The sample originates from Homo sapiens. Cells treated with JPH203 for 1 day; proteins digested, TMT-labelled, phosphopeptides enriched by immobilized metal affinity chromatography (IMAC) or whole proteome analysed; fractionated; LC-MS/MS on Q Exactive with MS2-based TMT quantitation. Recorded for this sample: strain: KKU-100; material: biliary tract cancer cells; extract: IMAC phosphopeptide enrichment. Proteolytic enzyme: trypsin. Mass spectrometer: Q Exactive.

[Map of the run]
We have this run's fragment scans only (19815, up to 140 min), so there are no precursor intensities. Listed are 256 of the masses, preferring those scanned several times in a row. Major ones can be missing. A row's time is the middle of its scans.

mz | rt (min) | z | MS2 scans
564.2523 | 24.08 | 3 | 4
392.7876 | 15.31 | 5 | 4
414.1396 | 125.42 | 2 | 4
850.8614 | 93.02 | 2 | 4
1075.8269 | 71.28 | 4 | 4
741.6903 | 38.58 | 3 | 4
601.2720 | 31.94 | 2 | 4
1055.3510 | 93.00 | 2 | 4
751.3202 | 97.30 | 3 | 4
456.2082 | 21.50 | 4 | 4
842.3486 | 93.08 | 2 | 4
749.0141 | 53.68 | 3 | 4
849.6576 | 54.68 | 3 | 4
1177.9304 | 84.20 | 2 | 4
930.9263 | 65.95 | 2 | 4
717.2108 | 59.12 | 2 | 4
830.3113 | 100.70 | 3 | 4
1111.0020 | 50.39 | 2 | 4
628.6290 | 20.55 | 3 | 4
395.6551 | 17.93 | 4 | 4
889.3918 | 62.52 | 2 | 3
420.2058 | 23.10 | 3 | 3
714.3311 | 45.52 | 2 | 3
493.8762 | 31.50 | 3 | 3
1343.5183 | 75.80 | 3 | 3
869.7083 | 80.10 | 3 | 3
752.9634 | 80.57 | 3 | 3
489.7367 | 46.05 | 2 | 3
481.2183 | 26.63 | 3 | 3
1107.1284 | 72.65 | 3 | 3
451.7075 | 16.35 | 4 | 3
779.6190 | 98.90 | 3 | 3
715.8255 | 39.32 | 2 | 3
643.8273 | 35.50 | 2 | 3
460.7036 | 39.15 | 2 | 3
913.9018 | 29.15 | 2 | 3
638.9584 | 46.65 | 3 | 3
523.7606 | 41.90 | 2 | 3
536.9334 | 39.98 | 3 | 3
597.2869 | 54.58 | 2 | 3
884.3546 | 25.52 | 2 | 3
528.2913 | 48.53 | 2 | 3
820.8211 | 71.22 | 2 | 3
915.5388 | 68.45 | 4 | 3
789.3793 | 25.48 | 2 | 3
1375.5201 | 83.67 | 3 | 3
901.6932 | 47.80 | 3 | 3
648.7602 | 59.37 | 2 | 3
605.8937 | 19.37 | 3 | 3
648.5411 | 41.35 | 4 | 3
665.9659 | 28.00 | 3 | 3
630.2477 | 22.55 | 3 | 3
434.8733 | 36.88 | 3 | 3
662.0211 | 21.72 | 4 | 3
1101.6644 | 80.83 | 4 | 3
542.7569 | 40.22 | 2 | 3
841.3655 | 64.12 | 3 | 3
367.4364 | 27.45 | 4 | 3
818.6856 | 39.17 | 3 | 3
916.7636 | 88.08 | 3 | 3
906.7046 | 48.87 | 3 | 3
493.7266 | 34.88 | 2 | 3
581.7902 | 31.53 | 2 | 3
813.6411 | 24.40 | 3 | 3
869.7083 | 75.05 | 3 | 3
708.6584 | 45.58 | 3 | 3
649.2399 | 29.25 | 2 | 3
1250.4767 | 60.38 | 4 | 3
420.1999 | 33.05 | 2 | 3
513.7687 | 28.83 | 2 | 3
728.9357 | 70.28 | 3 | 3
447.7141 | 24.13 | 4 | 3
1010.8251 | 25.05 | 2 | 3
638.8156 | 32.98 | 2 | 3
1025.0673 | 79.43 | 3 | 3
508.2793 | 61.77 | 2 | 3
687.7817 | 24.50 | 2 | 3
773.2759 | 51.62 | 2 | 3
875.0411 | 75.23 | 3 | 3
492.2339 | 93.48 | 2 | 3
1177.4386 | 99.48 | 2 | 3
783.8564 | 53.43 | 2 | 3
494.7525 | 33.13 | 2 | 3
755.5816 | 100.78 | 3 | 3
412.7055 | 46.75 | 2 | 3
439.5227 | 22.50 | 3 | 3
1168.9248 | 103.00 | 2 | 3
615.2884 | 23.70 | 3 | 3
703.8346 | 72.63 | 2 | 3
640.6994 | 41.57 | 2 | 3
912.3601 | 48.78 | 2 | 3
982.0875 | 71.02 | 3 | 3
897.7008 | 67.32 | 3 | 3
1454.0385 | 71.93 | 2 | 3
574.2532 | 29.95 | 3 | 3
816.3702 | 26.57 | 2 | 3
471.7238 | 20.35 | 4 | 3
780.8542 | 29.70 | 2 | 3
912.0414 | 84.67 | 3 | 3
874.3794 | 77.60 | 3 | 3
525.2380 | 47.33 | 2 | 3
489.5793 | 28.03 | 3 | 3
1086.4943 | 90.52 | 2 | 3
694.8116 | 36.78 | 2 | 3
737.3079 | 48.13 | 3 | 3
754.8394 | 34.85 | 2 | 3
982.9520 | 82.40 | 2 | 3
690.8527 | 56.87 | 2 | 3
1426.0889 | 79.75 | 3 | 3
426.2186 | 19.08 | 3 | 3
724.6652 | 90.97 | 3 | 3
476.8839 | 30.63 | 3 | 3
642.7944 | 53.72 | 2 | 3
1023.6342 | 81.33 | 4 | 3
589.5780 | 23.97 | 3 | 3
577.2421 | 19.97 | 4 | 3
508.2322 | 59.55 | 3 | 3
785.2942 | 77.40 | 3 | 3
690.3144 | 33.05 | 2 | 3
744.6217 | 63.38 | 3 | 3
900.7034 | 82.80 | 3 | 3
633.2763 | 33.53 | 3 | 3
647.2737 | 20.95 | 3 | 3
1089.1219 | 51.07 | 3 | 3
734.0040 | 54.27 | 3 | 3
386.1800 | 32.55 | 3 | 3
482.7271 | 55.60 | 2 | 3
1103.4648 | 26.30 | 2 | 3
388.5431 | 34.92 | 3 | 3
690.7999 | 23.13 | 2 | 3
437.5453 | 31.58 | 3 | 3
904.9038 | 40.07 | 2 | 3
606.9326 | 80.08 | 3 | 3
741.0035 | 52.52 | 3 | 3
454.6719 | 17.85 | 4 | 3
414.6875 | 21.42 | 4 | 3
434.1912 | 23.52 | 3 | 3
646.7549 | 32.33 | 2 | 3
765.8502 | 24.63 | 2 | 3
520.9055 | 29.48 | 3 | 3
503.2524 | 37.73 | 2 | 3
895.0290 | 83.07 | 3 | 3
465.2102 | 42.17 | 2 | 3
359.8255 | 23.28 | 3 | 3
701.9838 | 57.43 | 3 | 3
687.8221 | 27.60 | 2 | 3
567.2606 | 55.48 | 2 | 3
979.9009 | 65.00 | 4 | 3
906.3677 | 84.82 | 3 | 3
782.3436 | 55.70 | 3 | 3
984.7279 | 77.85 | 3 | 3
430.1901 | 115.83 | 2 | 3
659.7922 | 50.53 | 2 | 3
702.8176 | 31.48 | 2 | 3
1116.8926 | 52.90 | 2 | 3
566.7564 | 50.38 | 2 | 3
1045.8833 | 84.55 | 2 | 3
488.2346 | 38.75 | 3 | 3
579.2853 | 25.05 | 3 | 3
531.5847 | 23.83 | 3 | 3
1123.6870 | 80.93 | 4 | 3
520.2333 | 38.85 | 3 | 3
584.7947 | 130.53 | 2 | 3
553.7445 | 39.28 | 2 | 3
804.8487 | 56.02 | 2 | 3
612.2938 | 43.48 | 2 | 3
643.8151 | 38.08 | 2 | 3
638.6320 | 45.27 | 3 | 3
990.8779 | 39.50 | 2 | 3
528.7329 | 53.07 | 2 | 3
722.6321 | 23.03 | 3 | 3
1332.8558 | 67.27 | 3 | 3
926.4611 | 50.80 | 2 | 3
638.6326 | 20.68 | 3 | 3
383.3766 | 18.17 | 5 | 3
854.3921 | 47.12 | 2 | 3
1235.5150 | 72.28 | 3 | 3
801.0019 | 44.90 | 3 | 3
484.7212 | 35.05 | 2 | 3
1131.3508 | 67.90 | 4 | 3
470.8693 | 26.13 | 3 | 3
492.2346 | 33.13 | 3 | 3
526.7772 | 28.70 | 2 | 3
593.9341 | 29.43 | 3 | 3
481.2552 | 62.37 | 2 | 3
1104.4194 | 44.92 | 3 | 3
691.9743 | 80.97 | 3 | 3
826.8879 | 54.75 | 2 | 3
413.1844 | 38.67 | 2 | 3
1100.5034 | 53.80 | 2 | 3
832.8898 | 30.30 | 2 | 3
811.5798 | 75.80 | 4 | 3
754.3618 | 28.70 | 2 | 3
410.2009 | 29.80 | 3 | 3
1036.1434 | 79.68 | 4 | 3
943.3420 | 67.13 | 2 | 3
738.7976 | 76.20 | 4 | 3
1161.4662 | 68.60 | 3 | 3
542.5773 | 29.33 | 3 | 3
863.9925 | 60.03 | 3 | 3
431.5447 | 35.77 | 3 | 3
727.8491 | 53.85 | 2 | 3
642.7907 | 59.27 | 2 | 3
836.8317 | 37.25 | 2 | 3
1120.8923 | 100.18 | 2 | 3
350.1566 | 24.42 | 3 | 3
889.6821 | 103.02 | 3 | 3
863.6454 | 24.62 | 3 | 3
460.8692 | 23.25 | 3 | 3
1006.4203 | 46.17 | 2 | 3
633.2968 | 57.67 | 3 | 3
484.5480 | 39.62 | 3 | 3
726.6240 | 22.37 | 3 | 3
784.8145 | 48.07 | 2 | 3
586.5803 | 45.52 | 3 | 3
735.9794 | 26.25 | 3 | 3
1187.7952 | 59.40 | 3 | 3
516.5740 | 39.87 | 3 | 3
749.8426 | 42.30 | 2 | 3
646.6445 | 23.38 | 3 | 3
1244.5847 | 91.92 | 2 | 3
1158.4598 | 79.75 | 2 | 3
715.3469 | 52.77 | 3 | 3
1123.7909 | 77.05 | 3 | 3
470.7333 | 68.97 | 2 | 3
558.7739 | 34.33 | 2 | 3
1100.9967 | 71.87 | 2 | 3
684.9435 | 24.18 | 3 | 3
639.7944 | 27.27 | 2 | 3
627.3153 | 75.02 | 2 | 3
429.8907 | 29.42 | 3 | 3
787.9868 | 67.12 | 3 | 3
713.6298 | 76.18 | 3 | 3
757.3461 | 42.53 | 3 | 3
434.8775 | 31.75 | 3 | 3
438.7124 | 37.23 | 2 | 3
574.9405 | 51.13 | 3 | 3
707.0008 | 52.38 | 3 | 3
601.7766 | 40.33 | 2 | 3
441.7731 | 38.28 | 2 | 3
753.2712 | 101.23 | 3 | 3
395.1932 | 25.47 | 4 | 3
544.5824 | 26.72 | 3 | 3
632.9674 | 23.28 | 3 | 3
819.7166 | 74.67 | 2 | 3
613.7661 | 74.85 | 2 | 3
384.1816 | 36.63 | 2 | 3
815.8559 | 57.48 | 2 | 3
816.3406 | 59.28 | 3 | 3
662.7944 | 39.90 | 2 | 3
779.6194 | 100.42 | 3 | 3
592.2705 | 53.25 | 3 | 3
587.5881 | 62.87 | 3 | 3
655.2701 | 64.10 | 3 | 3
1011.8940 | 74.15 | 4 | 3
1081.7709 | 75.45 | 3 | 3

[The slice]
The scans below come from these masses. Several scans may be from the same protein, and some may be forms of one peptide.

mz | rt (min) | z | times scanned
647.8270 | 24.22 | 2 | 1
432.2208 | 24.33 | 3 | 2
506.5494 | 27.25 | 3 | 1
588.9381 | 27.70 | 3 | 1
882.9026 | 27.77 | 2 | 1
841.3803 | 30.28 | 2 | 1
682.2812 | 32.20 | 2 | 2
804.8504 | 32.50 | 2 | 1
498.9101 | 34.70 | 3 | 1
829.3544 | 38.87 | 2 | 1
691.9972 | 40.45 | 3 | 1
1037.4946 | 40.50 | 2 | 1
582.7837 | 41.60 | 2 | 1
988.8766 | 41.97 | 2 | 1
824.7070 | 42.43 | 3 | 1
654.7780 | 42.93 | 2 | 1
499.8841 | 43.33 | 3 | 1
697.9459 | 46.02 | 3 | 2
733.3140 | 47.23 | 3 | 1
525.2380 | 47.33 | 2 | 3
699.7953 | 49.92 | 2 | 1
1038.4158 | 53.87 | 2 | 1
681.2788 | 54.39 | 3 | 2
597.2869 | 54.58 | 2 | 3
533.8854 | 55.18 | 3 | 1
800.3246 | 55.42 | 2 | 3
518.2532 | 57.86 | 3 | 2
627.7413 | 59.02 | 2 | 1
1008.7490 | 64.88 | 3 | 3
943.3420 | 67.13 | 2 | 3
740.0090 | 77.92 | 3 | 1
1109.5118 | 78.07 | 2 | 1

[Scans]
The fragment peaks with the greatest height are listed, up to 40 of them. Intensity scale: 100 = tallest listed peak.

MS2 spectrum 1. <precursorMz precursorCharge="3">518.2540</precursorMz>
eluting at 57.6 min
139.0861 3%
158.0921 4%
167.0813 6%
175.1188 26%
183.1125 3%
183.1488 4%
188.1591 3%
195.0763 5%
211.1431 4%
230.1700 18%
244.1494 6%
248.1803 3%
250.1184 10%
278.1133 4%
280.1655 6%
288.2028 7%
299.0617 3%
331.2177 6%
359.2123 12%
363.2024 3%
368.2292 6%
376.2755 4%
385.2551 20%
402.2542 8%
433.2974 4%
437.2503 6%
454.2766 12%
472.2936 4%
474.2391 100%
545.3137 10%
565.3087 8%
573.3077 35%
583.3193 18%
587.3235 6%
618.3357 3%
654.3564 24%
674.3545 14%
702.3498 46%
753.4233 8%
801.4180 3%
Annotation:
y1: 175.1188
y2: 288.2028
y3: 385.2551
b1: 359.2123
b2: 474.2391
b3: 573.3077
b4: 702.3498
b5: 801.4180
y1-NH3: 158.0921
y3-NH3: 368.2292
y4-H3PO4: 454.2766
y5-H3PO4: 583.3193
y6-H3PO4: 654.3564
y7-H3PO4: 753.4233
a1: 331.2177
a3: 545.3137
a4: 674.3545
internal PL-CO: 183.1488
internal PL: 211.1431
intact tag: 230.1700
Candidate: [TMT6plex]-EDVEVAES[Phospho]PLR 99%
Protein: Nuclear pore complex protein Nup88 (NUP88, Q99567)

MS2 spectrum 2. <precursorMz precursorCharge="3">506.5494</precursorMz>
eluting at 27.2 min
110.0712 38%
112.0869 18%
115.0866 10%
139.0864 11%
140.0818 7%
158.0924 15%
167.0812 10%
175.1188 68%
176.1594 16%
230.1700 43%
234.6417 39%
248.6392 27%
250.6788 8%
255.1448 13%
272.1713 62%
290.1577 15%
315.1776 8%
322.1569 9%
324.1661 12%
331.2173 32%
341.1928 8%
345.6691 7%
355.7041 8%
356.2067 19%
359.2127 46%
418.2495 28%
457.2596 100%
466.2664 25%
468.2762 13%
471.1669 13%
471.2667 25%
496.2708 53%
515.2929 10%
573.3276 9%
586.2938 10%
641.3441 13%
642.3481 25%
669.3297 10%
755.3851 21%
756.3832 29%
Annotation:
y1: 175.1188
b1: 359.2127
b2: 496.2708
b2 2+: 248.6392
b3 2+: 322.1569
y1-NH3: 158.0924
y5-H3PO4: 515.2929
a1: 331.2173
a2: 468.2762
imm H: 110.0712
imm R-NH3: 112.0869
intact tag: 230.1700
Candidate: [TMT6plex]-EHM[Oxidation]M[Oxidation]DGVTT[Phospho]R 30%; alternatively [TMT6plex]-EHM[Oxidation]M[Oxidation]DGVT[Phospho]TR 20%
Protein: Protein kinase C alpha type (PRKCA, P17252), if the peptide is right

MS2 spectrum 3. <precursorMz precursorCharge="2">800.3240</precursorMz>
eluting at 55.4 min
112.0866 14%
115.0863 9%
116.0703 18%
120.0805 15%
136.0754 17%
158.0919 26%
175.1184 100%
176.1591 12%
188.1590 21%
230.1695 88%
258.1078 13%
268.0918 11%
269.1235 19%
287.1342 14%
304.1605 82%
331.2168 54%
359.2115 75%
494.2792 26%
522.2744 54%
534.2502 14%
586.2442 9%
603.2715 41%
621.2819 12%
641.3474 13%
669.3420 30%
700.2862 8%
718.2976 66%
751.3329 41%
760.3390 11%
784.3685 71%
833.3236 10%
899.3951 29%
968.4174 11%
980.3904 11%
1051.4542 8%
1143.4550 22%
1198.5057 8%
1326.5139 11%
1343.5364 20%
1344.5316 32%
Annotation:
y1: 175.1184
y2: 304.1605
y4: 534.2502
b1: 359.2115
b2: 522.2744
b3: 669.3420
b4: 784.3685
b5: 899.3951
y1-NH3: 158.0919
y2-NH3: 287.1342
y5-H3PO4: 603.2715
y6-H3PO4: 718.2976
y7-H3PO4: 833.3236
y8-H3PO4: 980.3904
y9-H3PO4: 1143.4550
b6-H3PO4: 968.4174
b8-H3PO4: 1198.5057
a1: 331.2168
a2: 494.2792
a3: 641.3474
precursor-H3PO4 2+: 751.3329
imm R-NH3: 112.0866
imm F: 120.0805
imm Y: 136.0754
intact tag: 230.1695
Candidate: [TMT6plex]-EYFDDS[Phospho]TEER 98%
Protein: Serum response factor-binding protein 1 (SRFBP1, Q8NEF9)

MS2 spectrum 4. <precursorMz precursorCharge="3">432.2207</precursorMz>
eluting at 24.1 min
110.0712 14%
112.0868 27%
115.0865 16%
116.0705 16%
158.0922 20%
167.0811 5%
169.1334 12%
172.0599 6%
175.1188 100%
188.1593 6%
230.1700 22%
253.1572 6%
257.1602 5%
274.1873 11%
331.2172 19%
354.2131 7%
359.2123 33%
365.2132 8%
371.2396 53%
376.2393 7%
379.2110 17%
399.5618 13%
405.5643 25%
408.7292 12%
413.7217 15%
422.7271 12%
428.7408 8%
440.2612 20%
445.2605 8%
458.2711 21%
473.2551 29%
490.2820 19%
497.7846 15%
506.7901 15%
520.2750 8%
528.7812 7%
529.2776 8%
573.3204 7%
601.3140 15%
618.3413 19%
Annotation:
y1: 175.1188
y2: 274.1873
y3: 371.2396
b1: 359.2123
b2: 473.2551
b3: 601.3140
b4 2+: 379.2110
y1-NH3: 158.0922
y2-NH3: 257.1602
y3-NH3: 354.2131
y4-H3PO4: 440.2612
b5-H3PO4 2+: 413.7217
a1: 331.2172
a2: 445.2605
a3: 573.3204
precursor-H3PO4 3+: 399.5618
imm R-NH3: 112.0868
intact tag: 230.1700
Candidate: [TMT6plex]-ENQRS[Phospho]PVR 99%
Protein: Peptidyl-prolyl cis-trans isomerase G (PPIG, Q13427)

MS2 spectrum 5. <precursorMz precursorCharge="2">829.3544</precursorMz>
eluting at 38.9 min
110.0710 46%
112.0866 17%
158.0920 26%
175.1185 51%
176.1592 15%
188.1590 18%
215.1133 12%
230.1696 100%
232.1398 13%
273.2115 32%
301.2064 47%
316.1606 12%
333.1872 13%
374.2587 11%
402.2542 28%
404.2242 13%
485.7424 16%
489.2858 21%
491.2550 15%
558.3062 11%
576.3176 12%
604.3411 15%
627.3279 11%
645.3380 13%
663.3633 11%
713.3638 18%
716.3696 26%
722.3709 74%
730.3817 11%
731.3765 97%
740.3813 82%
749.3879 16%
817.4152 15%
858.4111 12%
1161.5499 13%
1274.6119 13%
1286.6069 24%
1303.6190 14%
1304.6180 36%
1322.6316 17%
Annotation:
y1: 175.1185
y2: 232.1398
y3: 333.1872
y4: 404.2242
y5: 491.2550
y6: 604.3411
b1: 301.2064
b2: 402.2542
b3: 489.2858
b4: 576.3176
y1-NH3: 158.0920
y2-NH3: 215.1133
y3-NH3: 316.1606
y8-H3PO4: 730.3817
y9-H3PO4: 817.4152
b4-H2O: 558.3062
b5-H3PO4: 645.3380
a1: 273.2115
a2: 374.2587
imm R-NH3: 112.0866
intact tag: 230.1696
Candidate: [TMT6plex]-ATSSS[Phospho]SGS[Phospho]LSATGR 80%; alternatively [TMT6plex]-ATSSS[Phospho]S[Phospho]GSLSATGR 10%
Protein: Lamin-B2 (LMNB2, Q03252)

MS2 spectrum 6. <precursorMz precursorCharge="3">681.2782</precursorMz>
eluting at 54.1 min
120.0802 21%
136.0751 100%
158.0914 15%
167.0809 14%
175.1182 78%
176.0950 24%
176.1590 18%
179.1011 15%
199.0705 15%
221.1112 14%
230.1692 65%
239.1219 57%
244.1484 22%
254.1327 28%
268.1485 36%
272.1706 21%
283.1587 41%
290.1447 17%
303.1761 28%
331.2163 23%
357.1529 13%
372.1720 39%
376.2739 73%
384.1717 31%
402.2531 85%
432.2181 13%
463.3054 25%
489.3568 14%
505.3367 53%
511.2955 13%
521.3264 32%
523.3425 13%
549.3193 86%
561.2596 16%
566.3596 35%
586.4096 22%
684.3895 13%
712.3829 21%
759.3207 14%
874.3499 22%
Annotation:
y1: 175.1182
y2: 303.1761
y3: 432.2181
y4: 561.2596
b1: 331.2163
b2: 402.2531
b3: 549.3193
b4: 712.3829
y1-NH3: 158.0914
y6-H3PO4: 759.3207
y7-H3PO4: 874.3499
a3: 521.3264
a4: 684.3895
imm F: 120.0802
imm Y: 136.0751
intact tag: 230.1692
Candidate: [TMT6plex]-TAFYNEDDS[Phospho]EEEQR 99%
Protein: PH-interacting protein (PHIP, Q8WWQ0)

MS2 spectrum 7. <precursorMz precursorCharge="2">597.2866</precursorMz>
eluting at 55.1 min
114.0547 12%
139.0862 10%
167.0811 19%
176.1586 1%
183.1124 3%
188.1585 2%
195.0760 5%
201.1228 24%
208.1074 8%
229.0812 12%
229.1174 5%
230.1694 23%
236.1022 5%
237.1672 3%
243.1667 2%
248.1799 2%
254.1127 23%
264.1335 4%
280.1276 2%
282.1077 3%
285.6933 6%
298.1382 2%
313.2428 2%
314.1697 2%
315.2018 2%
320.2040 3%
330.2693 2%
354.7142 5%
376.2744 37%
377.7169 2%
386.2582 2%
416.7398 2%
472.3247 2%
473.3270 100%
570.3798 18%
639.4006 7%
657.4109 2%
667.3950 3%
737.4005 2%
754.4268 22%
Annotation:
y1: 376.2744
y2: 473.3270
y3: 570.3798
b1: 114.0547
b2: 229.0812
y4-H3PO4: 639.4006
y4-H3PO4 2+: 320.2040
y5-H3PO4: 754.4268
y5-H3PO4 2+: 377.7169
a3: 314.1697
internal DL-CO: 201.1228
internal DL: 229.1174
intact tag: 230.1694
Candidate: [Acetyl]-ADLDS[Phospho]PPK[TMT6plex] 99%
Protein: Conserved oligomeric Golgi complex subunit 4 (COG4, Q9H9E3)

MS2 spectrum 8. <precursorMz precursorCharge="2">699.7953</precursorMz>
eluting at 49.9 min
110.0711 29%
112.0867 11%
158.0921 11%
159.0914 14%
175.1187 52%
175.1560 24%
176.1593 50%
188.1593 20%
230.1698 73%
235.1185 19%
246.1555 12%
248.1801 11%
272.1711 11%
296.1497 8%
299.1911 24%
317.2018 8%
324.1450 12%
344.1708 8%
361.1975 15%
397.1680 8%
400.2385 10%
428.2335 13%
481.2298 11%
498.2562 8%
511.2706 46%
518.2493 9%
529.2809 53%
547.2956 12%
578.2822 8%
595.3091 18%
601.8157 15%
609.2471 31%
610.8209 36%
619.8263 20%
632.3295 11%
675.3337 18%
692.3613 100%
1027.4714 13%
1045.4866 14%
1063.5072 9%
Annotation:
y1: 175.1187
y2: 361.1975
y3: 498.2562
y4: 595.3091
y5: 692.3613
b1: 397.1680
y1-NH3: 158.0921
y2-NH3: 344.1708
y3-NH3: 481.2298
y4-NH3: 578.2822
y5-NH3: 675.3337
b2-H3PO4: 428.2335
b3-H3PO4: 609.2471
internal PPHW: 518.2493
imm H: 110.0711
imm R-NH3: 112.0867
imm W: 159.0914
intact tag: 230.1698
Candidate: [TMT6plex]-S[Phospho]ET[Phospho]PPHWR 99%
Protein: Peptidyl-prolyl cis-trans isomerase G (PPIG, Q13427)

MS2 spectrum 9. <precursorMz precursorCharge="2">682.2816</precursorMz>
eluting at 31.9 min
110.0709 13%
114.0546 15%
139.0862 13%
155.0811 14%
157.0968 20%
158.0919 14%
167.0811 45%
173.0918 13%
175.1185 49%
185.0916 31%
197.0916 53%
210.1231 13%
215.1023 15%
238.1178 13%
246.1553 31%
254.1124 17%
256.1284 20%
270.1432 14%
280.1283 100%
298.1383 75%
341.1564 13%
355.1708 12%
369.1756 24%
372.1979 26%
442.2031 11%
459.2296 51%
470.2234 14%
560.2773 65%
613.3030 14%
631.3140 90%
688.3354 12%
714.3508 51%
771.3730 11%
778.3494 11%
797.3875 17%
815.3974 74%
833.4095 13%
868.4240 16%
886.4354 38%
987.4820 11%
Annotation:
y1: 175.1185
y2: 246.1553
b1: 114.0546
b2: 215.1023
y1-NH3: 158.0919
y4-H3PO4: 372.1979
y5-H3PO4: 459.2296
y6-H3PO4: 560.2773
y7-H3PO4: 631.3140
y8-H3PO4: 778.3494
b2-H2O: 197.0916
b3-H2O: 298.1383
b4-H2O: 369.1756
b5-H2O: 470.2234
internal TA-H2O: 155.0811
internal TA: 173.0918
Candidate: [Acetyl]-ATTATM[Oxidation]ATSGS[Phospho]AR 75%; alternatively [Acetyl]-ATTATM[Oxidation]ATS[Phospho]GSAR 25%
Protein: Eukaryotic initiation factor 4A-III (EIF4A3, P38919)

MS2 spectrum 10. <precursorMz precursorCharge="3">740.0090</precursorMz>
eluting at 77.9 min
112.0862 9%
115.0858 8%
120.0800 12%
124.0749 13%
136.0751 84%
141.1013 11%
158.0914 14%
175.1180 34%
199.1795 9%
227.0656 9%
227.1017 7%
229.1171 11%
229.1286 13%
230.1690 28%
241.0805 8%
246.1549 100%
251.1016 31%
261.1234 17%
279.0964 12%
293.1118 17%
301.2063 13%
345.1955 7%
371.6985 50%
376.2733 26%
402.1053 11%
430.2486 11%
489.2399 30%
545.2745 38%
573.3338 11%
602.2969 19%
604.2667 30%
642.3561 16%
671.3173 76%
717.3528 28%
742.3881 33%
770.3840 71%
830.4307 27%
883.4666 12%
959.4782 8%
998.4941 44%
Annotation:
y1: 175.1180
y2: 246.1549
y4: 489.2399
y5: 604.2667
y6: 717.3528
y7: 830.4307
y8: 959.4782
b1: 301.2063
b2: 430.2486
b3: 545.2745
b4: 602.2969
y1-NH3: 158.0914
y2-NH3: 229.1286
b5-H3PO4: 671.3173
b6-H3PO4: 770.3840
b7-H3PO4: 883.4666
b8-H3PO4: 998.4941
internal ID: 229.1171
internal DY-CO: 251.1016
internal DY: 279.0964
internal YE: 293.1118
imm R-NH3: 112.0862
imm Y: 136.0751
intact tag: 230.1690
Candidate: [TMT6plex]-AEDGS[Phospho]VIDYELIDQDAR 99%
Protein: Annexin A2 (ANXA2, P07355)

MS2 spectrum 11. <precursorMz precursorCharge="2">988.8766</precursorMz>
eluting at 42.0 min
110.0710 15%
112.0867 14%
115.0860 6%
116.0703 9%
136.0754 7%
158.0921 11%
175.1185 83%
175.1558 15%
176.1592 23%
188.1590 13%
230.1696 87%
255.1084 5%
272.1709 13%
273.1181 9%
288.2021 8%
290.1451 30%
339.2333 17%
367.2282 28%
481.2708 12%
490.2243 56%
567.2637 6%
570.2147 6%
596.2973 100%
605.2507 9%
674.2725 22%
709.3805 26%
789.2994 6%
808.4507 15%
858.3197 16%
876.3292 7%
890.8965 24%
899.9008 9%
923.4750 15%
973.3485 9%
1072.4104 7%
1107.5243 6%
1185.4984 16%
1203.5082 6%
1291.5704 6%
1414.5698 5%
Annotation:
y1: 175.1185
y2: 290.1451
y4: 490.2243
y5: 605.2507
b1: 367.2282
b2: 481.2708
b3: 596.2973
b4: 709.3805
b5: 808.4507
b6: 923.4750
y1-NH3: 158.0921
y2-NH3: 273.1181
y6-H3PO4: 674.2725
y7-H3PO4: 789.2994
b8-H3PO4: 1107.5243
a1: 339.2333
imm H: 110.0710
imm R-NH3: 112.0867
intact tag: 230.1696
Candidate: [TMT6plex]-HNDIVDS[Phospho]DS[Phospho]DAEDR 99%
Protein: Nucleolar protein 14 (NOP14, P78316)

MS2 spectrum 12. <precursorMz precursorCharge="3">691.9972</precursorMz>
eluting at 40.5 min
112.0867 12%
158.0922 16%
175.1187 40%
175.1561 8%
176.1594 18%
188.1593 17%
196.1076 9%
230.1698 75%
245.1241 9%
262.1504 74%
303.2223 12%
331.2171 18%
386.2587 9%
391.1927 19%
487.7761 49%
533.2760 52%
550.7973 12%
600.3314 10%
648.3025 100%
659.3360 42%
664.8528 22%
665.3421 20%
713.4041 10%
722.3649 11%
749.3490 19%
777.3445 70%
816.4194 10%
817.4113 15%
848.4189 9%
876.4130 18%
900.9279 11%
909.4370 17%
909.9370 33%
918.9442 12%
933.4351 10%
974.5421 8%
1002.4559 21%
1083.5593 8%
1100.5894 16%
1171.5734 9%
Annotation:
y1: 175.1187
y2: 262.1504
y3: 391.1927
y6: 974.5421
y6 2+: 487.7761
b1: 331.2171
b3: 533.2760
b4: 648.3025
b5: 777.3445
b6: 876.4130
b7: 933.4351
y1-NH3: 158.0922
y2-NH3: 245.1241
y8-H3PO4: 1100.5894
y8-H3PO4 2+: 550.7973
y9-H3PO4 2+: 600.3314
y10-H3PO4 2+: 664.8528
y11-H3PO4 2+: 722.3649
b8-H3PO4: 1002.4559
a1: 303.2223
a5: 749.3490
a6: 848.4189
precursor-H3PO4 3+: 659.3360
internal PK[TMT6plex]EE: 713.4041
imm R-NH3: 112.0867
intact tag: 230.1698
Candidate: [TMT6plex]-TSDDEVGS[Phospho]PK[TMT6plex]EESR 99%
Protein: Aftiphilin (AFTPH, Q6ULP2)

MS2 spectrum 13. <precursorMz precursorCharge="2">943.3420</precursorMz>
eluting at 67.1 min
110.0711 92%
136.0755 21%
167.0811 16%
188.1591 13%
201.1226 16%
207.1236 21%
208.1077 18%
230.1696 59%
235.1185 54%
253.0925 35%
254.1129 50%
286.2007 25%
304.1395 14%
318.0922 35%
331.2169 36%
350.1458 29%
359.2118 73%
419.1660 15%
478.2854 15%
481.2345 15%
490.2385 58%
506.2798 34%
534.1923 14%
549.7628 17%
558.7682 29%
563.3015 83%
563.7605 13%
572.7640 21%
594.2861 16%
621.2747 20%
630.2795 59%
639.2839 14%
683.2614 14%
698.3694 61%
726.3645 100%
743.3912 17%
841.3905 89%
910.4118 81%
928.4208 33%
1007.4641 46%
Annotation:
b1: 359.2118
b2: 506.2798
b3: 563.3015
b4: 726.3645
b5: 841.3905
y3-H3PO4: 318.0922
y6-H3PO4: 683.2614
b6-H3PO4: 910.4118
b7-H3PO4: 1007.4641
b8-H3PO4 2+: 572.7640
b9-H3PO4 2+: 630.2795
a1: 331.2169
a2: 478.2854
a4: 698.3694
internal PH-CO: 207.1236
internal PH: 235.1185
internal HD: 253.0925
internal PHD: 350.1458
imm H: 110.0711
imm Y: 136.0755
intact tag: 230.1696
Candidate: [TMT6plex]-EFGYDS[Phospho]PHDLDS[Phospho]D 99%
Protein: Probable RNA polymerase II nuclear localization protein SLC7A6OS (SLC7A6OS, Q96CW6)

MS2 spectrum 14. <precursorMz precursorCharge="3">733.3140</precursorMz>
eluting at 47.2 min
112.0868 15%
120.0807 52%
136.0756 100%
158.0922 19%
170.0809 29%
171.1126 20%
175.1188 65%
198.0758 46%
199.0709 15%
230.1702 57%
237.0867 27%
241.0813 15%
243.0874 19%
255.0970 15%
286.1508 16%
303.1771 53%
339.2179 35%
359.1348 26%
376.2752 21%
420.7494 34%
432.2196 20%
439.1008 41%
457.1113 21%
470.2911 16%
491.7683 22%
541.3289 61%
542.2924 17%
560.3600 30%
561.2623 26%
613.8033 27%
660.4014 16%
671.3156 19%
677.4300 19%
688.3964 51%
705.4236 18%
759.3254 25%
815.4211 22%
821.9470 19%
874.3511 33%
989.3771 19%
Against scan 6, this peptide measures about 156.11 Da heavier. Recurring here: that scan's y1, y2, y3 and y4. Shifted by that mass: scan 6's b3 to 705.4236 (b4 here).
Annotation:
y1: 175.1188
y2: 303.1771
y3: 432.2196
y4: 561.2623
b4: 705.4236
b6 2+: 491.7683
b8 2+: 613.8033
b9 2+: 671.3156
y1-NH3: 158.0922
y2-NH3: 286.1508
y6-H3PO4: 759.3254
y7-H3PO4: 874.3511
y8-H3PO4: 989.3771
b2-NH3: 470.2911
b3-NH3: 541.3289
b4-NH3: 688.3964
a4: 677.4300
imm R-NH3: 112.0868
imm F: 120.0807
imm Y: 136.0756
intact tag: 230.1702
Candidate: [TMT6plex]-RTAFYNEDDS[Phospho]EEEQR 99%
Protein: PH-interacting protein (PHIP, Q8WWQ0)

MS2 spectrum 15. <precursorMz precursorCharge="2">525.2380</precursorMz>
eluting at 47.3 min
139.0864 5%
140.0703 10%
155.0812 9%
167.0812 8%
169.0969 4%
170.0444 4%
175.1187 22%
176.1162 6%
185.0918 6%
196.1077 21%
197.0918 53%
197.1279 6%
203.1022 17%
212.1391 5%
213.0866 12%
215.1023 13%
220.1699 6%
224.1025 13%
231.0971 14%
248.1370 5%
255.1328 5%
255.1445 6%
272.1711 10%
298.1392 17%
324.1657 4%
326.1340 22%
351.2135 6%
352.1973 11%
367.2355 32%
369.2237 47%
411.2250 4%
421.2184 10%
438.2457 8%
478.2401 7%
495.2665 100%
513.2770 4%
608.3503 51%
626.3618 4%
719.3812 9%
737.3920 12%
Annotation:
y1: 175.1187
y2: 272.1711
y3: 369.2237
b2: 215.1023
y2-NH3: 255.1445
y3-H2O: 351.2135
y3-NH3: 352.1973
y4-H3PO4: 438.2457
y5-H3PO4: 495.2665
y5-H3PO4 2+: 248.1370
y6-H3PO4: 608.3503
y7-H3PO4: 737.3920
b2-H2O: 197.0918
b3-H2O: 326.1340
internal TE-CO: 203.1022
internal TE-H2O: 213.0866
internal TE: 231.0971
Candidate: [Acetyl]-ATEIGS[Phospho]PPR 99%
Protein: pre-mRNA 3' end processing protein WDR33 (WDR33, Q9C0J8)

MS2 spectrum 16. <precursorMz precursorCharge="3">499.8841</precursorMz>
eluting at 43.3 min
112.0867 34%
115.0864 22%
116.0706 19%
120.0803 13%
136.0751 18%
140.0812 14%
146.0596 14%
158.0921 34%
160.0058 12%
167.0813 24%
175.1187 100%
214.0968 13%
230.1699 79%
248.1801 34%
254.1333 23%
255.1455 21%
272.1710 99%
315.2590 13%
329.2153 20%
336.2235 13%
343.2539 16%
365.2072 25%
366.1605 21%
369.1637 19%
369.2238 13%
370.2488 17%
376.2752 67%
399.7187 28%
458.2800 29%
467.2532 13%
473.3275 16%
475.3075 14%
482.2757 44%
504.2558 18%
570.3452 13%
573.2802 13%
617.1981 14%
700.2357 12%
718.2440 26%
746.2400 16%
Annotation:
y1: 175.1187
y2: 272.1710
b1: 343.2539
b2: 458.2800
b4 2+: 365.2072
y1-NH3: 158.0921
y2-NH3: 255.1455
y4-H3PO4: 504.2558
b5-H3PO4 2+: 399.7187
a1: 315.2590
imm R-NH3: 112.0867
imm Y: 136.0751
intact tag: 230.1699
Candidate: [TMT6plex]-IDRDS[Phospho]YS[Phospho]PR 98%
Protein: Protein SCAF11 (SCAF11, Q99590)

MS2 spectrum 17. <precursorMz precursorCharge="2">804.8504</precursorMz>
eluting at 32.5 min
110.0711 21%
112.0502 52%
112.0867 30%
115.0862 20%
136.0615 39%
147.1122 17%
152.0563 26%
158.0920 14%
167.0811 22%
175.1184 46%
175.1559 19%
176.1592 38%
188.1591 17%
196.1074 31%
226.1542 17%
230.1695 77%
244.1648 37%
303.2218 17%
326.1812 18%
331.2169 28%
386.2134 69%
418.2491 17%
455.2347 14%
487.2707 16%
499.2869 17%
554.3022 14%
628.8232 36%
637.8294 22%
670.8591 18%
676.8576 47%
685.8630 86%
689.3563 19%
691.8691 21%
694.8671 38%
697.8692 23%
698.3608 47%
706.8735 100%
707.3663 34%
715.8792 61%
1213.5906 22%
Annotation:
y1: 175.1184
y4: 386.2134
b1: 331.2169
b2: 418.2491
y1-NH3: 158.0920
y5-H3PO4: 455.2347
y6-H3PO4: 554.3022
b3-H3PO4: 487.2707
a1: 303.2218
imm R-NH3: 112.0867
intact tag: 230.1695
Candidate: [TMT6plex]-TSS[Phospho]SERVS[Phospho]PGGR 55%; alternatively [TMT6plex]-TSSS[Phospho]ERVS[Phospho]PGGR 40%
Protein: Echinoderm microtubule-associated protein-like 1 (EML1, O00423)

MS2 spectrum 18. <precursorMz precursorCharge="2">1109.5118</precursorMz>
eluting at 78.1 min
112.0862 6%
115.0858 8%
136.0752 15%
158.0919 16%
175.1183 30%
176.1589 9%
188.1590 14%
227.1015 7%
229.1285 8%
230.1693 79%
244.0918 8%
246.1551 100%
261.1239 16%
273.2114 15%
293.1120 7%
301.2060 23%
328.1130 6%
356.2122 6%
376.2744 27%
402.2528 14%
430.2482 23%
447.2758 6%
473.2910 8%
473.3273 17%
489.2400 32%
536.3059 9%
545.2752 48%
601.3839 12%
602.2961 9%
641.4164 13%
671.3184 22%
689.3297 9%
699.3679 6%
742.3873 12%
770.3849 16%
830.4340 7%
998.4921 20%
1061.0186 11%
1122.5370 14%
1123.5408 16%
The same neutral mass as scan 10, in a different charge state and at about the same time. Shared peaks include scan 10's b1, b2, b3, b4, y1, y2, y4 and y7.
Annotation:
y1: 175.1183
y2: 246.1551
y4: 489.2400
y7: 830.4340
y9: 1122.5370
b1: 301.2060
b2: 430.2482
b3: 545.2752
b4: 602.2961
y1-NH3: 158.0919
y2-NH3: 229.1285
b5-H3PO4: 671.3184
b6-H3PO4: 770.3849
b8-H3PO4: 998.4921
a1: 273.2114
a2: 402.2528
internal DQ: 244.0918
internal YE: 293.1120
imm R-NH3: 112.0862
imm Y: 136.0752
intact tag: 230.1693
y9 isotope: 1123.5408
Candidate: [TMT6plex]-AEDGS[Phospho]VIDYELIDQDAR 99%
Protein: Annexin A2 (ANXA2, P07355)

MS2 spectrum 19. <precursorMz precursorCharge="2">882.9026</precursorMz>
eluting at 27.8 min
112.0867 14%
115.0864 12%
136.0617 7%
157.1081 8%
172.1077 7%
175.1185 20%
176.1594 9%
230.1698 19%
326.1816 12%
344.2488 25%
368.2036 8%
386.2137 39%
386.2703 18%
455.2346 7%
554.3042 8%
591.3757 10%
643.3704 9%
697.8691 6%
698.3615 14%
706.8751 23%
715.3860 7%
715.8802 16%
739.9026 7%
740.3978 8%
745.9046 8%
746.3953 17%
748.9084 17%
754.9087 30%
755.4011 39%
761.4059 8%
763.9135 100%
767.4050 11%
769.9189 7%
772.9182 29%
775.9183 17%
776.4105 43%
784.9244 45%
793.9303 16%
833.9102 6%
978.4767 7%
Annotation:
y1: 175.1185
y4: 386.2137
b1: 386.2703
y1-H2O: 157.1081
y4-H2O: 368.2036
y5-H3PO4: 455.2346
y6-H3PO4: 554.3042
b4-H2O: 643.3704
precursor-H3PO4 2+: 833.9102
imm R-NH3: 112.0867
intact tag: 230.1698
Candidate: [TMT6plex]-RTSSS[Phospho]ERVS[Phospho]PGGR 25%; alternatively [TMT6plex]-RTS[Phospho]SSERVS[Phospho]PGGR 25%; alternatively [TMT6plex]-RTSS[Phospho]SERVS[Phospho]PGGR 20%; alternatively [TMT6plex]-RT[Phospho]SSSERVS[Phospho]PGGR 15%
Protein: Echinoderm microtubule-associated protein-like 1 (EML1, O00423)

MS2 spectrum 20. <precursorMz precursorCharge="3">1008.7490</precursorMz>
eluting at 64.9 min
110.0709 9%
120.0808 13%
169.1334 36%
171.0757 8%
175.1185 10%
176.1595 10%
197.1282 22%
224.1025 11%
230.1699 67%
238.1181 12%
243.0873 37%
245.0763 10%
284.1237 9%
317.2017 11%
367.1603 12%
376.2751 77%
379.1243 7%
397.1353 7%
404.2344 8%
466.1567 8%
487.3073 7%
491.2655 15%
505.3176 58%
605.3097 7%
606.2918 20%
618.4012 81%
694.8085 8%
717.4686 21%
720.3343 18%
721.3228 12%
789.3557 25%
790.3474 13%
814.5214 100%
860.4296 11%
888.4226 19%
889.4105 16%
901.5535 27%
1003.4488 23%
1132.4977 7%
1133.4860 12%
Annotation:
y1: 376.2751
y2: 505.3176
y3: 618.4012
y4: 717.4686
y5: 814.5214
y6: 901.5535
b1: 317.2017
b2: 404.2344
b3: 491.2655
b4: 605.3097
b5: 720.3343
y2-H2O: 487.3073
b6-H3PO4: 789.3557
b7-H3PO4: 888.4226
b8-H3PO4: 1003.4488
b9-H3PO4: 1132.4977
internal PV-CO: 169.1334
internal PV: 197.1282
internal DE: 245.0763
intact tag: 230.1699
Candidate: [TMT6plex]-SSSNDS[Phospho]VDEET[Phospho]AES[Phospho]DTSPVLEK[TMT6plex] 45%; alternatively [TMT6plex]-SSSNDS[Phospho]VDEETAES[Phospho]DT[Phospho]SPVLEK[TMT6plex] 25%; alternatively [TMT6plex]-SSSNDS[Phospho]VDEET[Phospho]AESDT[Phospho]SPVLEK[TMT6plex] 15%
Protein: Protein SCAF11 (SCAF11, Q99590)

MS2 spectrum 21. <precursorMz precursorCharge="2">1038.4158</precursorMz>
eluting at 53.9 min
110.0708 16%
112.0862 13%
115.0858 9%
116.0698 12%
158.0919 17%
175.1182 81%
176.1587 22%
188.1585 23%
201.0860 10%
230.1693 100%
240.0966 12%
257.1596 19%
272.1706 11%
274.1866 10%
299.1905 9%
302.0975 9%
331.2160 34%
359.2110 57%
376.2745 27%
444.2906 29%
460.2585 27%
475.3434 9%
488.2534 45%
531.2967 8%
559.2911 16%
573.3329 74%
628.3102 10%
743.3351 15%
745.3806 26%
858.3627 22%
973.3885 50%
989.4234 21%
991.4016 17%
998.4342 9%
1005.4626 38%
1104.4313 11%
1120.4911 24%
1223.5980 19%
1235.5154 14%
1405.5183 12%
Annotation:
y1: 175.1182
y2: 274.1866
y4: 444.2906
y5: 573.3329
y7: 745.3806
y9: 1005.4626
y10: 1120.4911
y11: 1235.5154
b1: 359.2110
b2: 488.2534
b3: 559.2911
y1-NH3: 158.0919
y2-NH3: 257.1596
b4-H3PO4: 628.3102
b5-H3PO4: 743.3351
b6-H3PO4: 858.3627
b7-H3PO4: 973.3885
b8-H3PO4: 1104.4313
b11-H3PO4: 1405.5183
a1: 331.2160
a2: 460.2585
a3: 531.2967
precursor-H3PO4 2+: 989.4234
internal EA: 201.0860
internal EGD: 302.0975
imm R-NH3: 112.0862
intact tag: 230.1693
Candidate: [TMT6plex]-EEAS[Phospho]DDDMEGDEAVVR 99%
Protein: U5 small nuclear ribonucleoprotein 200 kDa helicase (SNRNP200, O75643)

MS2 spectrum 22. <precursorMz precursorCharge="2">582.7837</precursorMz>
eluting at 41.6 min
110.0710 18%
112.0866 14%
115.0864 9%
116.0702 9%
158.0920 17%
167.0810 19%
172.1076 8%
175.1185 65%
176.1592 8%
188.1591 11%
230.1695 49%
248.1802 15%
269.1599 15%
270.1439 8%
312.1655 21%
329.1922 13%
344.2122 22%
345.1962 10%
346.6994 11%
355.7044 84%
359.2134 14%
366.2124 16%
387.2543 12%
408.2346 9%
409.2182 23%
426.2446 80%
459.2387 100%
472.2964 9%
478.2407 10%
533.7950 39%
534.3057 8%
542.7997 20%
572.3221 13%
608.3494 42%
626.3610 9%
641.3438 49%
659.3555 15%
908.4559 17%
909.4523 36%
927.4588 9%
Annotation:
y1: 175.1185
y3: 329.1922
y4: 426.2446
b1: 344.2122
b2: 459.2387
b3: 572.3221
y1-NH3: 158.0920
y3-NH3: 312.1655
y4-H2O: 408.2346
y4-NH3: 409.2182
y6-H3PO4: 608.3494
b4-H3PO4: 641.3438
precursor-H3PO4 2+: 533.7950
imm R-NH3: 112.0866
intact tag: 230.1695
Candidate: [TMT6plex]-NDIS[Phospho]PPGR 99%
Protein: DNA excision repair protein ERCC-6-like (ERCC6L, Q2NKX8)

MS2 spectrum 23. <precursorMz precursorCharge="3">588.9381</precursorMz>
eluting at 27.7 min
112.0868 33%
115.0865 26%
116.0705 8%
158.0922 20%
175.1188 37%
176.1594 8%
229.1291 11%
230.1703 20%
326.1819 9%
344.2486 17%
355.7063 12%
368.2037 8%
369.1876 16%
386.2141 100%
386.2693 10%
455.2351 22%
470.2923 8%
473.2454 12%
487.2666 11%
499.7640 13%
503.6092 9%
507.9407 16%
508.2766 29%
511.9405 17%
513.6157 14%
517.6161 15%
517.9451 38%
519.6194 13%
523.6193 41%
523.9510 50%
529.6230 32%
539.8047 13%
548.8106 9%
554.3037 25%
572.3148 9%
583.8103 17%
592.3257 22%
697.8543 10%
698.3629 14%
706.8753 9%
Annotation:
y1: 175.1188
y4: 386.2141
b1: 386.2693
y1-NH3: 158.0922
y4-H2O: 368.2037
y4-NH3: 369.1876
y5-H3PO4: 455.2351
y6-H3PO4: 554.3037
y7-H3PO4 2+: 355.7063
b2-NH3: 470.2923
b7-H3PO4 2+: 508.2766
imm R-NH3: 112.0868
intact tag: 230.1703
Candidate: [TMT6plex]-RTS[Phospho]SSERVS[Phospho]PGGR 35%; alternatively [TMT6plex]-RTSS[Phospho]SERVS[Phospho]PGGR 25%; alternatively [TMT6plex]-RT[Phospho]SSSERVS[Phospho]PGGR 15%; alternatively [TMT6plex]-RTSSS[Phospho]ERVS[Phospho]PGGR 15%
Protein: Echinoderm microtubule-associated protein-like 1 (EML1, O00423)

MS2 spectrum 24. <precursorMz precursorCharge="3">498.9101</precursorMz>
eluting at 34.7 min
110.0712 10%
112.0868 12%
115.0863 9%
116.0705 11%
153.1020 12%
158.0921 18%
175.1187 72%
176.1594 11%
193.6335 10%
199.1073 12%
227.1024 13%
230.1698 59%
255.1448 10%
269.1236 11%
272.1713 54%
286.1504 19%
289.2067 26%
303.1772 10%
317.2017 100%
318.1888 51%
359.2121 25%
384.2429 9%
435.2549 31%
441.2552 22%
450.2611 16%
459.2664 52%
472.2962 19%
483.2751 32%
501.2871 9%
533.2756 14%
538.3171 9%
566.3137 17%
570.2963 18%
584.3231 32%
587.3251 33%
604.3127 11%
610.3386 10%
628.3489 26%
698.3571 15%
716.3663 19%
Annotation:
y1: 175.1187
y2: 303.1772
y4: 459.2664
y5: 587.3251
y6: 716.3663
b1: 317.2017
b3: 501.2871
y1-NH3: 158.0921
y2-NH3: 286.1504
y4-H2O: 441.2552
y5-NH3: 570.2963
y6-H2O: 698.3571
b3-H2O: 483.2751
b4-H3PO4: 584.3231
a1: 289.2067
internal PE-CO: 199.1073
internal PE: 227.1024
imm R-NH3: 112.0868
intact tag: 230.1698
Candidate: [TMT6plex]-SPST[Phospho]PEQGVQR 95%
Protein: Protein Aster-B (GRAMD1B, Q3KR37)

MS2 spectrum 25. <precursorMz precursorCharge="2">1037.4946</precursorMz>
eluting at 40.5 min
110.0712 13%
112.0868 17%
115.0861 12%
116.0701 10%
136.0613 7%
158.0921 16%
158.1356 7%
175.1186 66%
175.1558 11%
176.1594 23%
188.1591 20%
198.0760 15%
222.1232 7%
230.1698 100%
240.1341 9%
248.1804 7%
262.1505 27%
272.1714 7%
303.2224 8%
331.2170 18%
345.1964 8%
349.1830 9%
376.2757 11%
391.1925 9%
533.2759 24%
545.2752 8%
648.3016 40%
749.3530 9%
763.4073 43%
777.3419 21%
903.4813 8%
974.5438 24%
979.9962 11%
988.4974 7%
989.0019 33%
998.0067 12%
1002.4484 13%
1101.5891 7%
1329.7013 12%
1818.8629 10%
The same neutral mass as scan 12, in a different charge state and at about the same time. The peaks in common include that scan's b1, b3, b4, b5, y1, y2, y3 and y6.
Annotation:
y1: 175.1186
y2: 262.1505
y3: 391.1925
y6: 974.5438
b1: 331.2170
b3: 533.2759
b4: 648.3016
b5: 777.3419
y1-NH3: 158.0921
b8-H3PO4: 1002.4484
a1: 303.2224
a5: 749.3530
precursor-H3PO4 2+: 988.4974
imm R-NH3: 112.0868
intact tag: 230.1698
Candidate: [TMT6plex]-TSDDEVGS[Phospho]PK[TMT6plex]EESR 99%
Protein: Aftiphilin (AFTPH, Q6ULP2)

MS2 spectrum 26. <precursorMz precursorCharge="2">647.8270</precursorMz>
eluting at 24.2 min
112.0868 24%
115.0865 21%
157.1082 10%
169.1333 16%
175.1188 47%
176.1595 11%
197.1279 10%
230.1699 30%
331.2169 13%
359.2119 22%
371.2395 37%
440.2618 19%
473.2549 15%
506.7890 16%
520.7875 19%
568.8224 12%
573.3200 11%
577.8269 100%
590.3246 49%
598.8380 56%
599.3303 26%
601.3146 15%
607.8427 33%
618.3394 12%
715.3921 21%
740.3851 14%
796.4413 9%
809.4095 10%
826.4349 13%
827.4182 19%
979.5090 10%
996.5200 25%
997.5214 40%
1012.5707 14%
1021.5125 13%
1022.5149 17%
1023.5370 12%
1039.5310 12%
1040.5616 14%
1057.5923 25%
The same neutral mass as scan 4, in a different charge state and at about the same time. The peaks in common include scan 4's b1, b2, b3, y1 and y3.
Annotation:
y1: 175.1188
y3: 371.2395
b1: 359.2119
b2: 473.2549
b3: 601.3146
y1-H2O: 157.1082
y4-H3PO4: 440.2618
b4-NH3: 740.3851
b5-H3PO4: 826.4349
a1: 331.2169
a3: 573.3200
precursor-H3PO4 2+: 598.8380
imm R-NH3: 112.0868
intact tag: 230.1699
Candidate: [TMT6plex]-ENQRS[Phospho]PVR 99%
Protein: Peptidyl-prolyl cis-trans isomerase G (PPIG, Q13427)

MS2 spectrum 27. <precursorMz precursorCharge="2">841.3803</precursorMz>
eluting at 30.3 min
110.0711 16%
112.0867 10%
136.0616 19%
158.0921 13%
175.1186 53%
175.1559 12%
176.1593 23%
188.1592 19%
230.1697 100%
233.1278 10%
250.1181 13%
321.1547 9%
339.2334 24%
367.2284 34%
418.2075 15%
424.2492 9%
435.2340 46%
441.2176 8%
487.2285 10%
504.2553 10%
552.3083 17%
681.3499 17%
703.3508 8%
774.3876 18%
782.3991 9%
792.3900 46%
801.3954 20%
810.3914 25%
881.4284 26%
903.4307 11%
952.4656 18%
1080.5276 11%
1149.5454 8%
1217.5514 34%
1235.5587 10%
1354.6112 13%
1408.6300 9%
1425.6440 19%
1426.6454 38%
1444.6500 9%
Annotation:
y1: 175.1186
y3: 435.2340
b1: 367.2284
b2: 424.2492
b3: 552.3083
b4: 681.3499
b5: 810.3914
b6: 881.4284
b6 2+: 441.2176
b7: 952.4656
b8: 1080.5276
y1-NH3: 158.0921
y2-NH3: 321.1547
y3-NH3: 418.2075
y4-H3PO4: 504.2553
y6-H3PO4: 703.3508
y7-H3PO4: 774.3876
y8-H3PO4: 903.4307
y11-H3PO4: 1217.5514
b9-H3PO4: 1149.5454
a1: 339.2334
a5: 782.3991
precursor-H3PO4 2+: 792.3900
imm H: 110.0711
imm R-NH3: 112.0867
intact tag: 230.1697
Candidate: [TMT6plex]-HGQEEAAQS[Phospho]PYR 99%
Protein: F-box only protein 6 (FBXO6, Q9NRD1)

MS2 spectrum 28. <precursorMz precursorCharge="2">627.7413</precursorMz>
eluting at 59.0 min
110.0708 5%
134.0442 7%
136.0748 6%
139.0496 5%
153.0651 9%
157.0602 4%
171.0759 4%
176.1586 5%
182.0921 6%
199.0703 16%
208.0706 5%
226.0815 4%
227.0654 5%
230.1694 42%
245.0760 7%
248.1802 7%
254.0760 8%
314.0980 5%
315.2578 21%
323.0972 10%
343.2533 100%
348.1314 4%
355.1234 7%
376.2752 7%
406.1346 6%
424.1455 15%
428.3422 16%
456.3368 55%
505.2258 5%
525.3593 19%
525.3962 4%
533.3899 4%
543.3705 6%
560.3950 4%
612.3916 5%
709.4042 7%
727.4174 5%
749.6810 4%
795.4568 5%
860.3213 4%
Annotation:
y1: 134.0442
b1: 343.2533
b2: 456.3368
b3: 543.3705
y2-H2O: 245.0760
b3-H2O: 525.3593
b4-H3PO4: 612.3916
b5-H3PO4: 727.4174
a1: 315.2578
a2: 428.3422
intact tag: 230.1694
Candidate: [TMT6plex]-LISS[Phospho]DS[Phospho]ED 80%; alternatively [TMT6plex]-LIS[Phospho]SDS[Phospho]ED 15%
Protein: Telomeric repeat-binding factor 1 (TERF1, P54274)

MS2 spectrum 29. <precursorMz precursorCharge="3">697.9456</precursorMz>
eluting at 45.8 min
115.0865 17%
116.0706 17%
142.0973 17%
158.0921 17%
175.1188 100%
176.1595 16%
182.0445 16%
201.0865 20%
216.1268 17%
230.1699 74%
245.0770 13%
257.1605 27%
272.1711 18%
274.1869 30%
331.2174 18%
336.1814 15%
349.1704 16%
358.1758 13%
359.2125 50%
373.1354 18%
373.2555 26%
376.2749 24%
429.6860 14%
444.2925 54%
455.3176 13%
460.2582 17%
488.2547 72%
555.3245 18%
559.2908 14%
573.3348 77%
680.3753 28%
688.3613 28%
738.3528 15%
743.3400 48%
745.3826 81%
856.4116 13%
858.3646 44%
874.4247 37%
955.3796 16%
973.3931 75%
Compared with scan 21, this peptide measures about 16.00 Da heavier. Shared peaks include scan 21's b1, b2, b3, y1, y2, y4, y5 and y7.
Annotation:
y1: 175.1188
y2: 274.1869
y3: 373.2555
y4: 444.2925
y5: 573.3348
y6: 688.3613
y7: 745.3826
y8: 874.4247
b1: 359.2125
b2: 488.2547
b3: 559.2908
y1-NH3: 158.0921
y2-NH3: 257.1605
y5-H2O: 555.3245
y8-H2O: 856.4116
b5-H3PO4: 743.3400
b6-H3PO4: 858.3646
b7-H3PO4: 973.3931
a1: 331.2174
a2: 460.2582
internal EA: 201.0865
internal DE: 245.0770
internal GDEA: 373.1354
intact tag: 230.1699
Candidate: [TMT6plex]-EEAS[Phospho]DDDM[Oxidation]EGDEAVVR 99%
Protein: U5 small nuclear ribonucleoprotein 200 kDa helicase (SNRNP200, O75643)

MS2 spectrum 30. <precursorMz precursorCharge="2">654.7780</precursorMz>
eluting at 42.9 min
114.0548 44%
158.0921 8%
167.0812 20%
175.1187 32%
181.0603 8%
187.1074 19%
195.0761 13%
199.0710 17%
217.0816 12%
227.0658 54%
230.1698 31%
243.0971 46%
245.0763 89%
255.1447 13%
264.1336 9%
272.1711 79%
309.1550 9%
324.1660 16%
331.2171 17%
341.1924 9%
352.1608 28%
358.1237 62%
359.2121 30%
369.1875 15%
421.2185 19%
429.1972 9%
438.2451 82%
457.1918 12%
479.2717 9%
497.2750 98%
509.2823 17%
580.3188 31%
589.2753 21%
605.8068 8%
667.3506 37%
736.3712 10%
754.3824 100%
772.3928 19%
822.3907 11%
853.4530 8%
Annotation:
y1: 175.1187
y2: 272.1711
b1: 114.0548
b2: 243.0971
b3: 358.1237
b4: 457.1918
y1-NH3: 158.0921
y2-NH3: 255.1447
y3-H3PO4: 341.1924
y4-H3PO4: 438.2451
y5-H3PO4: 509.2823
y6-H3PO4: 580.3188
y7-H3PO4: 667.3506
y8-H3PO4: 754.3824
y9-H3PO4: 853.4530
a4: 429.1972
internal VS: 187.1074
internal ED-CO: 217.0816
internal ED-H2O: 227.0658
internal ED: 245.0763
Candidate: [Acetyl]-AEDVSSAAPS[Phospho]PR 99%
Protein: Telomeric repeat-binding factor 1 (TERF1, P54274)

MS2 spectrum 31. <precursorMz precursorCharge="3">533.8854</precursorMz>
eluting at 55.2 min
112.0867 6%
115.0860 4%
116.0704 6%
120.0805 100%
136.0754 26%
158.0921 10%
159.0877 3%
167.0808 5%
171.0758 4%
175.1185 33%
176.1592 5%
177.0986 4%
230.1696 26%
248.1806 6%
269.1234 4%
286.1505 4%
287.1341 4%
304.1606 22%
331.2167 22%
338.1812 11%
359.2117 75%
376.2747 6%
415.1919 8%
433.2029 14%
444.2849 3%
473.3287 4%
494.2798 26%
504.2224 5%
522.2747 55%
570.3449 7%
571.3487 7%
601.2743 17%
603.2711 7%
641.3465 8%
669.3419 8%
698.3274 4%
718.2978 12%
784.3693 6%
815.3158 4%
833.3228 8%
The same neutral mass as scan 3, at another charge and at about the same time. Recurring here: scan 3's b1, b2, b3, b4, y1 and y2.
Annotation:
y1: 175.1185
y2: 304.1606
y3: 433.2029
b1: 359.2117
b2: 522.2747
b3: 669.3419
b4: 784.3693
y1-NH3: 158.0921
y2-H2O: 286.1505
y2-NH3: 287.1341
y3-H2O: 415.1919
y5-H3PO4: 603.2711
y6-H3PO4: 718.2978
y7-H3PO4: 833.3228
a1: 331.2167
a2: 494.2798
a3: 641.3465
imm R-NH3: 112.0867
imm F: 120.0805
imm Y: 136.0754
intact tag: 230.1696
Candidate: [TMT6plex]-EYFDDS[Phospho]TEER 70%; alternatively [TMT6plex]-EYFDDST[Phospho]EER 25%
Protein: Serum response factor-binding protein 1 (SRFBP1, Q8NEF9)

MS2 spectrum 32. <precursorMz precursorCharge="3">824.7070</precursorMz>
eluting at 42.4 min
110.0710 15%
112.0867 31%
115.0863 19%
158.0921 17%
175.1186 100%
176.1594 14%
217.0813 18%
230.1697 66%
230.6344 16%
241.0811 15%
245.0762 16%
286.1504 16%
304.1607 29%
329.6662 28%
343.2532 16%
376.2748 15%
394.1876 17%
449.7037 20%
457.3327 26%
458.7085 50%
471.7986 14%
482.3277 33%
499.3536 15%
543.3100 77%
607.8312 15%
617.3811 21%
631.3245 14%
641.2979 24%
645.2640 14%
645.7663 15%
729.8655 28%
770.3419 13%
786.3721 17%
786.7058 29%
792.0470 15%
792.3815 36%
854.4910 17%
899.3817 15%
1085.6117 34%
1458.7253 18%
Annotation:
y1: 175.1186
y2: 304.1607
y3 2+: 230.6344
b1: 343.2532
b2: 499.3536
b8: 1085.6117
b8 2+: 543.3100
b9 2+: 607.8312
b11: 1458.7253
b11 2+: 729.8655
y1-NH3: 158.0921
y2-H2O: 286.1504
y5-H3PO4 2+: 329.6662
y6-H3PO4 2+: 394.1876
y7-H3PO4 2+: 458.7085
y10-H3PO4 2+: 645.2640
b2-NH3: 482.3277
b6-NH3: 854.4910
precursor-H3PO4 3+: 792.0470
internal DE-CO: 217.0813
internal DE: 245.0762
imm R-NH3: 112.0867
intact tag: 230.1697
y10-H3PO4 2+ isotope: 645.7663
precursor-H3PO4 3+ isotope: 792.3815
Candidate: [TMT6plex]-LRPSTSVDEEDEES[Phospho]ERER 99%
Protein: Histone-lysine N-methyltransferase SETD1B (SETD1B, Q9UPS6)

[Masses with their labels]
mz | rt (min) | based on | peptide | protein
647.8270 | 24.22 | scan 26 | [TMT6plex]-ENQRS[Phospho]PVR | PPIG
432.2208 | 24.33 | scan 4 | [TMT6plex]-ENQRS[Phospho]PVR | PPIG
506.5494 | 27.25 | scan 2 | [TMT6plex]-EHM[Oxidation]M[Oxidation]DGVTT[Phospho]R (only a guess) | PRKCA, if the peptide is right
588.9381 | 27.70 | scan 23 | [TMT6plex]-RTS[Phospho]SSERVS[Phospho]PGGR (site uncertain) | EML1
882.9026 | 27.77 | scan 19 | [TMT6plex]-RTSSS[Phospho]ERVS[Phospho]PGGR (site uncertain) | EML1
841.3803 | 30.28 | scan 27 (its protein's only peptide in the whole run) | [TMT6plex]-HGQEEAAQS[Phospho]PYR | FBXO6 (rests on one peptide)
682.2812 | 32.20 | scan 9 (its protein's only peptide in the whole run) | [Acetyl]-ATTATM[Oxidation]ATSGS[Phospho]AR (site uncertain) | EIF4A3 (rests on one peptide)
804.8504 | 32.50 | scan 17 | [TMT6plex]-TSS[Phospho]SERVS[Phospho]PGGR (site uncertain) | EML1
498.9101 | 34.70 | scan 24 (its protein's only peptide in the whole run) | [TMT6plex]-SPST[Phospho]PEQGVQR | GRAMD1B (rests on one peptide)
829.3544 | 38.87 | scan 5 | [TMT6plex]-ATSSS[Phospho]SGS[Phospho]LSATGR (site uncertain) | LMNB2
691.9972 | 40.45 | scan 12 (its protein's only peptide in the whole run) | [TMT6plex]-TSDDEVGS[Phospho]PK[TMT6plex]EESR | AFTPH (rests on one peptide)
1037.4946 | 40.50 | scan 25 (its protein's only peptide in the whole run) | [TMT6plex]-TSDDEVGS[Phospho]PK[TMT6plex]EESR | AFTPH (rests on one peptide)
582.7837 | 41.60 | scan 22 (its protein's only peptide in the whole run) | [TMT6plex]-NDIS[Phospho]PPGR | ERCC6L (rests on one peptide)
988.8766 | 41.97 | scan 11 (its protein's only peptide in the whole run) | [TMT6plex]-HNDIVDS[Phospho]DS[Phospho]DAEDR | NOP14 (rests on one peptide)
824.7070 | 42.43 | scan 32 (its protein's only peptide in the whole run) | [TMT6plex]-LRPSTSVDEEDEES[Phospho]ERER | SETD1B (rests on one peptide)
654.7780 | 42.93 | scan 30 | [Acetyl]-AEDVSSAAPS[Phospho]PR | TERF1
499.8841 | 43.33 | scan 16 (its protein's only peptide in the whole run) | [TMT6plex]-IDRDS[Phospho]YS[Phospho]PR | SCAF11 (rests on one peptide)
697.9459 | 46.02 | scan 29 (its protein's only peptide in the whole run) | [TMT6plex]-EEAS[Phospho]DDDM[Oxidation]EGDEAVVR | SNRNP200 (rests on one peptide)
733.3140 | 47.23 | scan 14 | [TMT6plex]-RTAFYNEDDS[Phospho]EEEQR | PHIP
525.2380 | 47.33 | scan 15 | [Acetyl]-ATEIGS[Phospho]PPR | WDR33
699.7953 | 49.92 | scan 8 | [TMT6plex]-S[Phospho]ET[Phospho]PPHWR | PPIG
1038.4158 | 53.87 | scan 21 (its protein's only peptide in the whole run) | [TMT6plex]-EEAS[Phospho]DDDMEGDEAVVR | SNRNP200 (rests on one peptide)
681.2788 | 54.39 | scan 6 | [TMT6plex]-TAFYNEDDS[Phospho]EEEQR | PHIP
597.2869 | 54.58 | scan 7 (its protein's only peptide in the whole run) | [Acetyl]-ADLDS[Phospho]PPK[TMT6plex] | COG4 (rests on one peptide)
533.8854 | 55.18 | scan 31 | [TMT6plex]-EYFDDS[Phospho]TEER (site uncertain) | SRFBP1
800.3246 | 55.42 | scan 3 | [TMT6plex]-EYFDDS[Phospho]TEER | SRFBP1
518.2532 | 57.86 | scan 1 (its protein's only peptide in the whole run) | [TMT6plex]-EDVEVAES[Phospho]PLR | NUP88 (rests on one peptide)
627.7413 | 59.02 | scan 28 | [TMT6plex]-LISS[Phospho]DS[Phospho]ED (site uncertain) | TERF1
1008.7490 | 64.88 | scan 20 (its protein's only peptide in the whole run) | [TMT6plex]-SSSNDS[Phospho]VDEET[Phospho]AES[Phospho]DTSPVLEK[TMT6plex] (site uncertain) | SCAF11 (rests on one peptide)
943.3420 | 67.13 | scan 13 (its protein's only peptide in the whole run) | [TMT6plex]-EFGYDS[Phospho]PHDLDS[Phospho]D | SLC7A6OS (rests on one peptide)
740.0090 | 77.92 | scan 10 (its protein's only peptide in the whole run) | [TMT6plex]-AEDGS[Phospho]VIDYELIDQDAR | ANXA2 (rests on one peptide)
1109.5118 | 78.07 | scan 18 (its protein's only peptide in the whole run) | [TMT6plex]-AEDGS[Phospho]VIDYELIDQDAR | ANXA2 (rests on one peptide)

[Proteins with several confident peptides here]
- Scans 4, 8 and 26: 2 peptides of Peptidyl-prolyl cis-trans isomerase G (PPIG, Q13427). These scans cover residues 356-363 and 393-400 of its 754 residues.
- Scans 6 and 14: 2 peptides of PH-interacting protein (PHIP, Q8WWQ0). These scans cover residues 1774-1788 of its 1821 residues.
- Scans 16 and 20: 2 peptides of Protein SCAF11 (SCAF11, Q99590). These scans cover residues 400-421 and 957-965 of its 1463 residues.
- Scans 17, 19 and 23: 2 peptides of Echinoderm microtubule-associated protein-like 1 (EML1, O00423). These scans cover residues 132-144 of its 815 residues.
- Scans 28 and 30: 2 peptides of Telomeric repeat-binding factor 1 (TERF1, P54274). These scans cover residues 2-13 and 432-439 of its 439 residues.